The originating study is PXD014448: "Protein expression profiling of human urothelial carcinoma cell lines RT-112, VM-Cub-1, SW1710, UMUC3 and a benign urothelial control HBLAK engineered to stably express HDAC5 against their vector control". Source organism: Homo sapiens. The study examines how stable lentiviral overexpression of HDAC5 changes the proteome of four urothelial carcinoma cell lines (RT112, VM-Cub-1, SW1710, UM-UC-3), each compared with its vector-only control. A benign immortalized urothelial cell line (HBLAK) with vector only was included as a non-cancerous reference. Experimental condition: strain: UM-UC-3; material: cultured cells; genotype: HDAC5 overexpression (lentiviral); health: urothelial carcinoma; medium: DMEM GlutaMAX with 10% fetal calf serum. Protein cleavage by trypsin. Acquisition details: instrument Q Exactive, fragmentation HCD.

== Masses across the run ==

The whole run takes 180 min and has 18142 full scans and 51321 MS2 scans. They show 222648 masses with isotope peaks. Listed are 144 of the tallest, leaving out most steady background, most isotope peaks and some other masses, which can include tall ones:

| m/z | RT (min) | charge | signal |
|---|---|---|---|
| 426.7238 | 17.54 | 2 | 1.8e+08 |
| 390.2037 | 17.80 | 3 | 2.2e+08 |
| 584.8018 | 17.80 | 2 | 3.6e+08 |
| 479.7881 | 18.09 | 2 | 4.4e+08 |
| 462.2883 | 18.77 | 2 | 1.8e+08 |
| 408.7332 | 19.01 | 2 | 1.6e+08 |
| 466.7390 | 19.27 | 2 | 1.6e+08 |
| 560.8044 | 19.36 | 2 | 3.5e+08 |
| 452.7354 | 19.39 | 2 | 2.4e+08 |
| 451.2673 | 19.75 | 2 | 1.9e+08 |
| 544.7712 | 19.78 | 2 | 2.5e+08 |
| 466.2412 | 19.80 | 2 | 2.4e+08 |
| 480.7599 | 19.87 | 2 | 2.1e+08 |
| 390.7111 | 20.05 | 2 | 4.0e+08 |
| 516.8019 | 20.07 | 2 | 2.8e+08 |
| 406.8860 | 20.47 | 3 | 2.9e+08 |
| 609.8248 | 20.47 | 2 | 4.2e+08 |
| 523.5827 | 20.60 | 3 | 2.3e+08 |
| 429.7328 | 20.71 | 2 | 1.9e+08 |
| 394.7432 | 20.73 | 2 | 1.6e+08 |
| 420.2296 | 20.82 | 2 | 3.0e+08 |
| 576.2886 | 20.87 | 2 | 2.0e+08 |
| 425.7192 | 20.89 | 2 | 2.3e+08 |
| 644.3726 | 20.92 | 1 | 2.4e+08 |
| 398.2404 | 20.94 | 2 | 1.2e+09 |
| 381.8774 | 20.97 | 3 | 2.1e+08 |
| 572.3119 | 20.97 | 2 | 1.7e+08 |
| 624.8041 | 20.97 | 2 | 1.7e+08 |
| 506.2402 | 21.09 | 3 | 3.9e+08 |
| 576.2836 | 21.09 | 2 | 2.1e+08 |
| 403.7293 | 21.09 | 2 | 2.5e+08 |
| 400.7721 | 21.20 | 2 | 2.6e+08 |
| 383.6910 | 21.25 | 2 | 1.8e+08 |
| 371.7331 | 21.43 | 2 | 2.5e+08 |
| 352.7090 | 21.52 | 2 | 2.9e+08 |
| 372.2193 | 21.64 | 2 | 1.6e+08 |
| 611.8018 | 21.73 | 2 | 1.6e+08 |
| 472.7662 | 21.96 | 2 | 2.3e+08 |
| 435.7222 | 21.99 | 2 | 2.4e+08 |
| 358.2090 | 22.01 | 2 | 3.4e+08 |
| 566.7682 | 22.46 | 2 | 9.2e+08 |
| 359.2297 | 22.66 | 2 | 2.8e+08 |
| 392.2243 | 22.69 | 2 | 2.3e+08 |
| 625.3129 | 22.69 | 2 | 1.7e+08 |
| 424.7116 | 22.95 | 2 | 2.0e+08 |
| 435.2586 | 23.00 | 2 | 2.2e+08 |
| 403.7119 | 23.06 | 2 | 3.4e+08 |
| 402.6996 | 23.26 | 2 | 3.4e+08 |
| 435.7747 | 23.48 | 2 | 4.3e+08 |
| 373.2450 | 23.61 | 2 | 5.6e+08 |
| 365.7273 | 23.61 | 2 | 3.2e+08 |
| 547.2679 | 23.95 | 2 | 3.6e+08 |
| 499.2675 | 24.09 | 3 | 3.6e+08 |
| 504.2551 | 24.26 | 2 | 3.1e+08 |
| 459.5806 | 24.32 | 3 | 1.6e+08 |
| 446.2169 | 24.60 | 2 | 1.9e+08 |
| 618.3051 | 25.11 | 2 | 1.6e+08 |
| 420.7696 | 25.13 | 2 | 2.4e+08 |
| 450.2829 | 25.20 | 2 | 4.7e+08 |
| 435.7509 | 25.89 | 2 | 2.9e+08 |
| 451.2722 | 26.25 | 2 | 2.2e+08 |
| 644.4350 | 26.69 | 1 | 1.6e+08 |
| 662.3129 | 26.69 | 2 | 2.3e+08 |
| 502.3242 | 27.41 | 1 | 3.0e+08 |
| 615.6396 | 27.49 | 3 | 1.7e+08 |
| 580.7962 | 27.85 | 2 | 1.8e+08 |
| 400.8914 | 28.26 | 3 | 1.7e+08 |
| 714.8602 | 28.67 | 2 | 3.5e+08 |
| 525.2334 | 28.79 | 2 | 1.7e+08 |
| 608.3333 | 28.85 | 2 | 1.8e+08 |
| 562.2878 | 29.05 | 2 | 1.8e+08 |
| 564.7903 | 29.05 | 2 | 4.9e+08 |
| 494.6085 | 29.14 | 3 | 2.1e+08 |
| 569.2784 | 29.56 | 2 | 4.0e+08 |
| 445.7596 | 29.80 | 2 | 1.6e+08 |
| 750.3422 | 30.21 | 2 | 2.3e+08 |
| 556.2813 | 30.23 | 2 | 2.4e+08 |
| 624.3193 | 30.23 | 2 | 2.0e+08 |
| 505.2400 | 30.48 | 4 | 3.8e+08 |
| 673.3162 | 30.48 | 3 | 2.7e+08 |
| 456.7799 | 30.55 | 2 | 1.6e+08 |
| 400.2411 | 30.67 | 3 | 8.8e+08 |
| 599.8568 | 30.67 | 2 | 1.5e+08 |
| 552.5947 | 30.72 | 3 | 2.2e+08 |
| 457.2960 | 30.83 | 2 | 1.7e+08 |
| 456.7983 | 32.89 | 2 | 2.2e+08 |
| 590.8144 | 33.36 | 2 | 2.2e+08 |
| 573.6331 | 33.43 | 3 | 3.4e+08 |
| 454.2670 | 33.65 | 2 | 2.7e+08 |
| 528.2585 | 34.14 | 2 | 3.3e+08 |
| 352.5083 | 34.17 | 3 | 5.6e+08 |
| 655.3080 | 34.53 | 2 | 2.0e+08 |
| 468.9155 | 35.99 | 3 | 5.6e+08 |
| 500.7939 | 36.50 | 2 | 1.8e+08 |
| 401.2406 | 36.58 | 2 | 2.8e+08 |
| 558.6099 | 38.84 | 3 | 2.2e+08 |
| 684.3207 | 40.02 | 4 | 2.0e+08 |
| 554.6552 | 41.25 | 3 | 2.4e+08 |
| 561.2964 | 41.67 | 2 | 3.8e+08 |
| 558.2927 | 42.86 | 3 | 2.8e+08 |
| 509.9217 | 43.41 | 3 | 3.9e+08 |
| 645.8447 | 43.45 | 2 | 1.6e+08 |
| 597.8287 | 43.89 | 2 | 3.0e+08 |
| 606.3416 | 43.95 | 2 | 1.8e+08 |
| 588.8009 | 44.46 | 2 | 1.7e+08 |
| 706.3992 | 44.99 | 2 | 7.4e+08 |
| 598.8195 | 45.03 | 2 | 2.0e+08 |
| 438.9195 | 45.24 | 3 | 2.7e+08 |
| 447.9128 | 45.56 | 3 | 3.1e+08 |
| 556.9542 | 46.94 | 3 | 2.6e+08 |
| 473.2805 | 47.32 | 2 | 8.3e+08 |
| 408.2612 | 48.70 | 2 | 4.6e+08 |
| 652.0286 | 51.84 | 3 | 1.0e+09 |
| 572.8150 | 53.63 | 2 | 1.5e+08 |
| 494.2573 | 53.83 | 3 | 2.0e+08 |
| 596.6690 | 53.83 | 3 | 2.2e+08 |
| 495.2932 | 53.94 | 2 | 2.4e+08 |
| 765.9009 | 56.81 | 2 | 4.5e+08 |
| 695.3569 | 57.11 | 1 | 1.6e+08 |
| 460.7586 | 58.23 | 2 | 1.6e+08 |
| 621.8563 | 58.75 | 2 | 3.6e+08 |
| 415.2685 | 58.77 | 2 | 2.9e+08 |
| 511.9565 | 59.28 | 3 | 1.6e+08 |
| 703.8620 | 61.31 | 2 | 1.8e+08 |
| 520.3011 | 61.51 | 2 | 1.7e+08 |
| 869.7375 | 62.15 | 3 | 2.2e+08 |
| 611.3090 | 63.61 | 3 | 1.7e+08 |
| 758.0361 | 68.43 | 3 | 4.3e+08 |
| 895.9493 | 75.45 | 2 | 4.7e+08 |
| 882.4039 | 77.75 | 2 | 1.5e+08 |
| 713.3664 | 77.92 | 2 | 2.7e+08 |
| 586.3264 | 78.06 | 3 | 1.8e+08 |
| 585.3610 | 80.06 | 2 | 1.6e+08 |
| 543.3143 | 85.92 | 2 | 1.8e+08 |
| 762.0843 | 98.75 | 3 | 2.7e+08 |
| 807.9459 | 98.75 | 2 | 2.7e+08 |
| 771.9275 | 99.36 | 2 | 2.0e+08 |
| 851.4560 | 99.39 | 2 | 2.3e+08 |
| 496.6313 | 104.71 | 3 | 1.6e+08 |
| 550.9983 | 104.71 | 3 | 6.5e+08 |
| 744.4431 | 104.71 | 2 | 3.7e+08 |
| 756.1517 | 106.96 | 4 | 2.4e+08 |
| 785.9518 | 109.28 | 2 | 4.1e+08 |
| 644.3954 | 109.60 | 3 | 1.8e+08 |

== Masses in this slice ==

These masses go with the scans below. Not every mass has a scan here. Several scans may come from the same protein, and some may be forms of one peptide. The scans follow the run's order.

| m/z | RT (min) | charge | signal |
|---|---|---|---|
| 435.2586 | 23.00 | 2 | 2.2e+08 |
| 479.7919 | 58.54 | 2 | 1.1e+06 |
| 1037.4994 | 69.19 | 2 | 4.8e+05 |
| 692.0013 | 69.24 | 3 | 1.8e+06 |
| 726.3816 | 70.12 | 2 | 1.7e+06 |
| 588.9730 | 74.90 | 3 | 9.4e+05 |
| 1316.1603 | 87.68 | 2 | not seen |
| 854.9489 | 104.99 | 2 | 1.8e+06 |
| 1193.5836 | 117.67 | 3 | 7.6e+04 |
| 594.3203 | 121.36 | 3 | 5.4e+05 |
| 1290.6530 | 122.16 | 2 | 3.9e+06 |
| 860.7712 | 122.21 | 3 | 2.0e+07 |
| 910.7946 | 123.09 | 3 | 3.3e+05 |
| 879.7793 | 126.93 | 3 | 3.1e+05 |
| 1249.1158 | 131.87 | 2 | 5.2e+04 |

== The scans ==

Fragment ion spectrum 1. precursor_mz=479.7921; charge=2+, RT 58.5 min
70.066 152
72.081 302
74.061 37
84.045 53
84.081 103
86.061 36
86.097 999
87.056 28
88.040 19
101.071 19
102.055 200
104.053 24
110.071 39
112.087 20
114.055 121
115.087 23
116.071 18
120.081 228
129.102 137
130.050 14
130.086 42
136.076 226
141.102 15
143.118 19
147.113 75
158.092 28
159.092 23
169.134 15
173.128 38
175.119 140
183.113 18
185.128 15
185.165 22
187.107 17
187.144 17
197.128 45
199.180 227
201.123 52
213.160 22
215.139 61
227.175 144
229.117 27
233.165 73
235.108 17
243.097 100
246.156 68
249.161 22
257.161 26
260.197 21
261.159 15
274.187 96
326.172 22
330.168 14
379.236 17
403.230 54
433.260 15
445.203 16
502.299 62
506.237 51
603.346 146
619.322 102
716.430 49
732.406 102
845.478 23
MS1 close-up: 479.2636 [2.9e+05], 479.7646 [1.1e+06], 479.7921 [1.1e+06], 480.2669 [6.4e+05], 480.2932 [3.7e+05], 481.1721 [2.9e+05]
Peak identities: 175.119 y(1), 246.156 y(2), 506.237 y(4), 619.322 y(5), 732.406 y(6), 227.175 b(2), 158.092 y(1)-NH3, 199.180 a(2), 84.045 Imm-E-H2O, 86.097 Imm-L/I, 102.055 Imm-E, 104.053 Imm-M, 112.087 Imm-R-NH3
Proposed peptides:
- LLILMEAR | confident
From: Isoleucine--tRNA ligase, cytoplasmic (IARS1, P41252)

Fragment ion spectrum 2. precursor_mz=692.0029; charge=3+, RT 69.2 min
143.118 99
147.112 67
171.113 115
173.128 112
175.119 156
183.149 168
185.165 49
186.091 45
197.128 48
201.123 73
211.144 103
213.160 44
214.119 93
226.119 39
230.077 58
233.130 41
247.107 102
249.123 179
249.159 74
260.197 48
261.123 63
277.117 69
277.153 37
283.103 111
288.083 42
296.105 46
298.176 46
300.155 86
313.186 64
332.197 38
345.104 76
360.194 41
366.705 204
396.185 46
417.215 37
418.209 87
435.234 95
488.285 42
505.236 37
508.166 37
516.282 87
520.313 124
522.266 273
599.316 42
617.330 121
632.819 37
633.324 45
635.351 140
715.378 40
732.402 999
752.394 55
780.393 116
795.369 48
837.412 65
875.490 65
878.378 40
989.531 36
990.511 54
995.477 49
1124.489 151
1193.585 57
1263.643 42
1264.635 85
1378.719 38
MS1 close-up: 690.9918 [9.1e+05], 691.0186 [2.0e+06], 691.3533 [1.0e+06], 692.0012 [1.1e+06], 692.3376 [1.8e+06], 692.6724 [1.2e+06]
Peak identities: 147.112 y(1), 260.197 y(2), 520.313 y(4), 795.369 y(6), 171.113 b(2), 300.155 b(3), 995.477 b(9), 617.330 y(5)-H2O, 143.118 a(2)
Proposed peptides:
- GLELQPQDNNGLC(cam)DPYIK | confident
From: Myoferlin (MYOF, Q9NZM1)

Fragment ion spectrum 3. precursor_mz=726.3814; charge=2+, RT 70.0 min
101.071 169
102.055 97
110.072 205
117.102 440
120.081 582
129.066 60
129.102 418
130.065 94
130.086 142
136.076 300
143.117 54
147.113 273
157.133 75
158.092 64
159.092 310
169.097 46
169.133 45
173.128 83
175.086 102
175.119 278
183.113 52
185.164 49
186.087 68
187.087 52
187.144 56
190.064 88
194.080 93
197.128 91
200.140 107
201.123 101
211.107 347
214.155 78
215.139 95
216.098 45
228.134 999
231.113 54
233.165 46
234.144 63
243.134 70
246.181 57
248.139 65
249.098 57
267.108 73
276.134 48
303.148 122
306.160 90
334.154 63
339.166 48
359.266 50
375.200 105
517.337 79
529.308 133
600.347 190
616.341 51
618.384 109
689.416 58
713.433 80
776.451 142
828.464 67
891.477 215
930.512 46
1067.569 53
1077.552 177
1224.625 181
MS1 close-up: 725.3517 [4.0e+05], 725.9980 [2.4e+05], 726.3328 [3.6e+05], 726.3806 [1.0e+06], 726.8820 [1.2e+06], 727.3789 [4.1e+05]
Peak identities: 147.113 y(1), 246.181 y(2), 359.266 y(3), 517.337 y(5), 618.384 y(6), 689.416 y(7), 776.451 y(8), 891.477 y(9), 1077.552 y(10), 1224.625 y(11), 228.134 b(2), 375.200 b(3), 129.102 y(1)-H2O, 130.086 y(1)-NH3, 211.107 b(2)-NH3, 200.140 a(2), 187.144 internal TL-CO, 197.128 internal TL-H2O, 215.139 internal TL, 248.139 internal QF-CO, 276.134 internal QF, 306.160 internal FW-CO, 334.154 internal FW, 101.071 Imm-Q, 120.081 Imm-F, 159.092 Imm-W
Proposed peptides:
- VQFWDSATGTLVK | confident
From: U3 small nucleolar RNA-associated protein 4 homolog (UTP4, Q969X6)

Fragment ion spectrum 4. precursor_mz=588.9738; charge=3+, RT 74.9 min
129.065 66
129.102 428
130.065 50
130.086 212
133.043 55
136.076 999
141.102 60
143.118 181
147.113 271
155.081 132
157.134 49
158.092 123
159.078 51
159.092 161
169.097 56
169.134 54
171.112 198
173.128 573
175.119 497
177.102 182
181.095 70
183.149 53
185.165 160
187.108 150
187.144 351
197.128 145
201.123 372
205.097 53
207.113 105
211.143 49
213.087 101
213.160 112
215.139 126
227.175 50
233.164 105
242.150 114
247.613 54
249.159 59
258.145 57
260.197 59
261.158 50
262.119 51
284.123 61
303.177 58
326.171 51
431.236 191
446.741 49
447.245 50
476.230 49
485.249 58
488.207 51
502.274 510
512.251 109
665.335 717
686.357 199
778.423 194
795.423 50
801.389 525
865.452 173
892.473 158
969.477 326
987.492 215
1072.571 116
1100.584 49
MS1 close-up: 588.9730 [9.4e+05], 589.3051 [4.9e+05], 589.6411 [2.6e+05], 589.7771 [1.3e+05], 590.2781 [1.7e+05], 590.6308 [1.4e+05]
Peak identities: 147.113 y(1), 260.197 y(2), 665.335 b(7), 502.274 b(11) 2+, 1100.584 b(12), 129.102 y(1)-H2O, 130.086 y(1)-NH3, 801.389 y(9)-H2O
Proposed peptides:
- SGGHTPKALPGPGGSM(ox)GLK | doubtful
- SGGHTPKLAPGPGGSM(ox)GLK | doubtful
From: B-cell CLL/lymphoma 9 protein (BCL9, O00512), if the peptide is right

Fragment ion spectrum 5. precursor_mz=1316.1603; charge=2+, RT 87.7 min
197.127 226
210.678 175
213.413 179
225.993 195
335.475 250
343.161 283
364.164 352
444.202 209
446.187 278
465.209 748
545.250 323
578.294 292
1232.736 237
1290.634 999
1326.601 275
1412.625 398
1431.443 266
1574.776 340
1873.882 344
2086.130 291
Peak identities: 364.164 y(3), 465.209 y(4), 578.294 y(5), 1290.634 y(12), 1574.776 y(14), 1873.882 y(17), 446.187 b(4), 545.250 b(5), 343.161 internal NEV
Proposed peptides:
- TTNEVVLAVEFHPTDANTIITC(cam)GK selected as M+1 | fairly confident
From: Echinoderm microtubule-associated protein-like 4 (EML4, Q9HC35)

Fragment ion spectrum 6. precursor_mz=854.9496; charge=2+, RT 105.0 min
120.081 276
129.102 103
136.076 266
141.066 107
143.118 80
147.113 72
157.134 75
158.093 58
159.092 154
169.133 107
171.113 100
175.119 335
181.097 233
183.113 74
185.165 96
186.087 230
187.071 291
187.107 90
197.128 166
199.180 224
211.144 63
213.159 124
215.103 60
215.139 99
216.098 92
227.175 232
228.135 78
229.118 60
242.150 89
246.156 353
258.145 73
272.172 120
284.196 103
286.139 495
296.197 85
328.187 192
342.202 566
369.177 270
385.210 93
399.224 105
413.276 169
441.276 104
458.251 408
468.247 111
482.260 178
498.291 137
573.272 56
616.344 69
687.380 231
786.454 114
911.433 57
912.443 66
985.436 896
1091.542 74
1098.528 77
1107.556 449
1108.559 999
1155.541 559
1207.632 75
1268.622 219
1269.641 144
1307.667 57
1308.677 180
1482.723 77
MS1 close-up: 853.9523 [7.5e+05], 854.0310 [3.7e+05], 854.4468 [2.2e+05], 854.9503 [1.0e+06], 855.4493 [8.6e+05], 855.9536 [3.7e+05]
Peak identities: 175.119 y(1), 272.172 y(2), 458.251 y(3), 573.272 y(4), 985.436 y(8), 1098.528 y(9), 1155.541 y(10), 1268.622 y(11), 1482.723 y(13), 227.175 b(2), 342.202 b(3), 158.093 y(1)-NH3, 199.180 a(2), 284.196 internal IGL, 328.187 internal LDV, 385.210 internal DVIG, 159.092 Imm-W
Proposed peptides:
- ILDVIGLPGEEDWPR | confident
From: Cyclin-dependent kinase 6 (CDK6, Q00534)

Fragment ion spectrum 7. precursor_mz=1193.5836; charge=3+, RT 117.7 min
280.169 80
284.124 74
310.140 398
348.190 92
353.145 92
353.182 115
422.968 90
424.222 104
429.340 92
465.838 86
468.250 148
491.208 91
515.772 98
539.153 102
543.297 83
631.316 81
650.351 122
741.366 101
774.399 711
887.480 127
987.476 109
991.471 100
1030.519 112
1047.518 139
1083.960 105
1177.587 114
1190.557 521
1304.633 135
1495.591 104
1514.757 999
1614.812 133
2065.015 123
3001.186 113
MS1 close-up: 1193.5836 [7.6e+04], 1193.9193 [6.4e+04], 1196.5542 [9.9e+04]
Peak identities: 348.190 y(3), 774.399 y(7), 887.480 y(8), 1047.518 y(9), 1304.633 y(11), 1514.757 y(13), 1030.519 b(9), 515.772 b(9) 2+, 1190.557 b(10), 2065.015 b(17), 468.250 internal PIEQ, 741.366 internal PIEQC(cam)L
Proposed peptides:
- GQYRPSDLLC(cam)PETYVWVPIEQC(cam)LPSLENSK | fairly confident
From: Arginyl-tRNA--protein transferase 1 (ATE1, O95260)

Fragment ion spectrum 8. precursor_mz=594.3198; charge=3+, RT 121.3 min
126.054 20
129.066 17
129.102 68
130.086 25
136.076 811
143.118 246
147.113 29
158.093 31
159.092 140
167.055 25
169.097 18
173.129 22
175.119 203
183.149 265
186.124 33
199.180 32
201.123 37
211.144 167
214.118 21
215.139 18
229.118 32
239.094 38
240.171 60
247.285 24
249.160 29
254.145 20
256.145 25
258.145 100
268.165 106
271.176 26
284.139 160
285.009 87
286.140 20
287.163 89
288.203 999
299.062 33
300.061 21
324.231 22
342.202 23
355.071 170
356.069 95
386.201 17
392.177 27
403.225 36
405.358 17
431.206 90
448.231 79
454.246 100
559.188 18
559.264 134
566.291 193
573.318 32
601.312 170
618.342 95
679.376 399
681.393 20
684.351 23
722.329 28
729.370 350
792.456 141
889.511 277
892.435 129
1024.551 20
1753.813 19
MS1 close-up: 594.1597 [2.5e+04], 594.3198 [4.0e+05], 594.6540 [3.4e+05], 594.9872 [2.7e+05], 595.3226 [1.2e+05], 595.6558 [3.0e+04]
Peak identities: 175.119 y(1), 288.203 y(2), 403.225 y(3), 566.291 y(4), 679.376 y(5), 792.456 y(6), 889.511 y(7), 268.165 b(2), 454.246 b(3), 601.312 b(4), 729.370 b(5), 892.435 b(6), 158.093 y(1)-NH3, 271.176 y(2)-NH3, 386.201 y(3)-NH3, 143.118 a(1), 240.171 a(2), 573.318 a(4), 183.149 internal PI-CO, 201.123 internal DI-CO, 211.144 internal PI, 229.118 internal DI, 256.145 internal PW-CO, 284.139 internal PW, 431.206 internal PWF, 559.264 internal PWFQ, 722.329 internal PWFQY, 136.076 Imm-Y, 159.092 Imm-W
Proposed peptides:
- (cam)-IPWFQYPIIYDIR | leaning
From: Prohibitin-2 (PHB2, Q99623), if the peptide is right

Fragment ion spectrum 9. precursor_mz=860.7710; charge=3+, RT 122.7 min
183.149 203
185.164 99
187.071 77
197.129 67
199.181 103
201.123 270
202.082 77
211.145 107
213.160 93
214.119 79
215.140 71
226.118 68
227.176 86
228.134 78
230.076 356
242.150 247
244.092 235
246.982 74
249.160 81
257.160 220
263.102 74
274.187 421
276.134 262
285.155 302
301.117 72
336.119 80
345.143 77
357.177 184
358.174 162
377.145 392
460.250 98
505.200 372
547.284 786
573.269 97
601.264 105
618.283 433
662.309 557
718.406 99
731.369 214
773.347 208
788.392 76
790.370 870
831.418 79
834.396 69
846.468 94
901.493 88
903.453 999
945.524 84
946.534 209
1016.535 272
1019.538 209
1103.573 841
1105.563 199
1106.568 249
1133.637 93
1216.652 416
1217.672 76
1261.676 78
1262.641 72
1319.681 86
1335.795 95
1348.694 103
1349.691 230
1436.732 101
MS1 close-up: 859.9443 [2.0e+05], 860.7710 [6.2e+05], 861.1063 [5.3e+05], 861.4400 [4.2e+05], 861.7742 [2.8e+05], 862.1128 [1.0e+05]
Peak identities: 274.187 y(2), 460.250 y(4), 547.284 y(5), 662.309 y(6), 790.370 y(7), 903.453 y(8), 1016.535 y(9), 1103.573 y(10), 1216.652 y(11), 1436.732 y(13), 230.076 b(2), 377.145 b(3), 505.200 b(4), 618.283 b(5), 731.369 b(6), 788.392 b(7), 257.160 y(2)-NH3, 773.347 y(7)-NH3, 831.418 y(15)-H2O 2+, 601.264 b(5)-NH3, 202.082 a(2), 187.071 internal GE, 199.181 internal LI-CO, 201.123 internal LS, 227.176 internal LI, 242.150 internal QL, 244.092 internal QD, 263.102 internal DF, 276.134 internal FQ, 336.119 internal DGY, 357.177 internal IQD
Proposed peptides:
- NDFQLIGIQDGYLSLLQDSGEVR | confident
From: Eukaryotic translation initiation factor 5A-1 (EIF5A, P63241)

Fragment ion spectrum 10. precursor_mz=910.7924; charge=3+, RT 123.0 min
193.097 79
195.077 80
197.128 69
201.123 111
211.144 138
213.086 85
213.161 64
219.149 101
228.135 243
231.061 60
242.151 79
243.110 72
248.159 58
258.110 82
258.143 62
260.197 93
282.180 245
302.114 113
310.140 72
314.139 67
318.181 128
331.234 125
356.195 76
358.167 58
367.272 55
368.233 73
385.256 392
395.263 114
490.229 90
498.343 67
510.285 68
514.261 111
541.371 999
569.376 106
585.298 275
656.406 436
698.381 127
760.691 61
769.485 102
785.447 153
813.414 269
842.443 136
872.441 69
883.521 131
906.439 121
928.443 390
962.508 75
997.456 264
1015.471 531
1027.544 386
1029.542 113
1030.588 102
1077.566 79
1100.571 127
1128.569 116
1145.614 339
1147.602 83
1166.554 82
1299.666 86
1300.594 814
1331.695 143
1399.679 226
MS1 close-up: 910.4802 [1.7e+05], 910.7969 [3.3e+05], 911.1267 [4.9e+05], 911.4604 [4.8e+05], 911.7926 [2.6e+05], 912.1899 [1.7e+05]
Peak identities: 260.197 y(2), 331.234 y(3), 541.371 y(5), 656.406 y(6), 769.485 y(7), 883.521 y(8), 1030.588 y(9), 1145.614 y(10), 1331.695 y(11), 1166.554 y(21) 2+, 514.261 b(4), 585.298 b(5), 698.381 b(6), 813.414 b(7), 928.443 b(8), 1015.471 b(9), 1128.569 b(10), 1300.594 b(12), 1399.679 b(13), 997.456 b(9)-H2O, 201.123 internal SI, 211.144 internal PI, 213.086 internal DP, 228.135 internal NL, 231.061 internal DD, 258.143 internal SIG, 282.180 internal PIA, 302.114 internal WD, 395.263 internal PIAL, 490.229 internal DFNL
Proposed peptides:
- RIEDALDDSIGDVWDFNLDPIALK | confident
From: WASH complex subunit 4 (WASHC4, Q2M389)

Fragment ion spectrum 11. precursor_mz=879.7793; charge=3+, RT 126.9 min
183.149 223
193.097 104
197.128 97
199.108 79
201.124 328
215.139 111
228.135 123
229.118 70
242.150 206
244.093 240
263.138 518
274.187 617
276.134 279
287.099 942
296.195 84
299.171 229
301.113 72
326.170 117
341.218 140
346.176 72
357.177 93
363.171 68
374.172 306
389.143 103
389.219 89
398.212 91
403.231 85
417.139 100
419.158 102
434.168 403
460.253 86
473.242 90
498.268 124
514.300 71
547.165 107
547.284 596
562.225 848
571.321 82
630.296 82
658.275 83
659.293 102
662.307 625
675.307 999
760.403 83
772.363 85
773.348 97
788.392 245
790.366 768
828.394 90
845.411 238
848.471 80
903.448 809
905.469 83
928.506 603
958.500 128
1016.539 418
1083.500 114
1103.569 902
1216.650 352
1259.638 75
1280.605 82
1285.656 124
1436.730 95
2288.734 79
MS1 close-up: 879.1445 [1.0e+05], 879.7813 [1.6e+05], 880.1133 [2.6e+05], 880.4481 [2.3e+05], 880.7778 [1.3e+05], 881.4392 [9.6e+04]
Compared with scan 9, the neutral mass is about 57.02 Da heavier. Shared peaks include that scan's y(5), y(6), y(7), y(8), y(9), y(10), y(11) and y(13). Shifted by that mass: that scan's b(2) to 287.099, b(3) to 434.168, b(4) to 562.225, b(5) to 675.307, b(6) to 788.392.
Peak identities: 274.187 y(2), 403.231 y(3), 460.253 y(4), 547.284 y(5), 662.307 y(6), 790.366 y(7), 903.448 y(8), 1016.539 y(9), 1103.569 y(10), 1216.650 y(11), 1436.730 y(13), 287.099 b(2), 434.168 b(3), 562.225 b(4), 675.307 b(5), 788.392 b(6), 845.411 b(7), 958.500 b(8), 772.363 y(7)-H2O, 773.348 y(7)-NH3, 417.139 b(3)-NH3, 658.275 b(5)-NH3, 828.394 b(7)-NH3, 760.403 a(6), 201.124 internal LS, 229.118 internal EV, 242.150 internal QL, 244.093 internal QD, 276.134 internal FQ, 299.171 internal GIQ, 301.113 internal QDG, 357.177 internal IQD, 389.219 internal FQL
Proposed peptides:
- (cam)-NDFQLIGIQDGYLSLLQDSGEVR | leaning
From: Eukaryotic translation initiation factor 5A-1 (EIF5A, P63241), if the peptide is right

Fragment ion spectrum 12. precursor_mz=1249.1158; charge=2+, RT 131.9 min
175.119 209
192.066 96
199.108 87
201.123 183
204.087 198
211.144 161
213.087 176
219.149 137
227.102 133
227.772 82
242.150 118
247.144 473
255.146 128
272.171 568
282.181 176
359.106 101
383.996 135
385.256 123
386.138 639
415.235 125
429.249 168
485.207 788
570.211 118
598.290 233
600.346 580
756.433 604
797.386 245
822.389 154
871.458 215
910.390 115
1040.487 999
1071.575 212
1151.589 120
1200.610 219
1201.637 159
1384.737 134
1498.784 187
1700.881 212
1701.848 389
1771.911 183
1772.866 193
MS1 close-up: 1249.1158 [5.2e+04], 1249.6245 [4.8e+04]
Peak identities: 175.119 y(1), 272.171 y(2), 385.256 y(3), 600.346 y(5), 756.433 y(7), 871.458 y(8), 1071.575 y(10), 1200.610 y(11), 1384.737 y(13), 1498.784 y(14), 386.138 b(3), 485.207 b(4), 598.290 b(5), 797.386 b(7), 255.146 y(2)-NH3, 201.123 internal SL, 211.144 internal LP, 242.150 internal LQ
Proposed peptides:
- C(pyrocam)LEVLQASDNAIESLDGVTNLPR | leaning
From: Geranylgeranyl transferase type-2 subunit alpha (RABGGTA, Q92696), if the peptide is right

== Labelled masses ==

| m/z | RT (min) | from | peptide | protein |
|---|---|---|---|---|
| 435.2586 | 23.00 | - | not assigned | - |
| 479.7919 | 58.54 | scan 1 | LLILMEAR | IARS1 |
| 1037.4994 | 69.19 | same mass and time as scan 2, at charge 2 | GLELQPQDNNGLC(cam)DPYIK | MYOF |
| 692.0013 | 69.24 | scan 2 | GLELQPQDNNGLC(cam)DPYIK | MYOF |
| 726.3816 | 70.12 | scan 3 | VQFWDSATGTLVK | UTP4 |
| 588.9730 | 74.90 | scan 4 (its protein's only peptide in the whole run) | SGGHTPKALPGPGGSM(ox)GLK (only a guess) | BCL9, if the peptide is right (rests on one peptide) |
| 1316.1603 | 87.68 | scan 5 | TTNEVVLAVEFHPTDANTIITC(cam)GK selected as M+1 | EML4 |
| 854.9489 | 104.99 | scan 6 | ILDVIGLPGEEDWPR | CDK6 |
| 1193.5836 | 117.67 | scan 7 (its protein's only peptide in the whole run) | GQYRPSDLLC(cam)PETYVWVPIEQC(cam)LPSLENSK | ATE1 (rests on one peptide) |
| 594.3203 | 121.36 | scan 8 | (cam)-IPWFQYPIIYDIR (uncertain) | PHB2, if the peptide is right |
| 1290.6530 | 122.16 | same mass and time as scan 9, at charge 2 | NDFQLIGIQDGYLSLLQDSGEVR | EIF5A |
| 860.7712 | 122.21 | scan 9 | NDFQLIGIQDGYLSLLQDSGEVR | EIF5A |
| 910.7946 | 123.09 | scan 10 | RIEDALDDSIGDVWDFNLDPIALK | WASHC4 |
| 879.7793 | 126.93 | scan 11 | (cam)-NDFQLIGIQDGYLSLLQDSGEVR (uncertain) | EIF5A, if the peptide is right |
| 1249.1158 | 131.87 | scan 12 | C(pyrocam)LEVLQASDNAIESLDGVTNLPR (uncertain) | RABGGTA, if the peptide is right |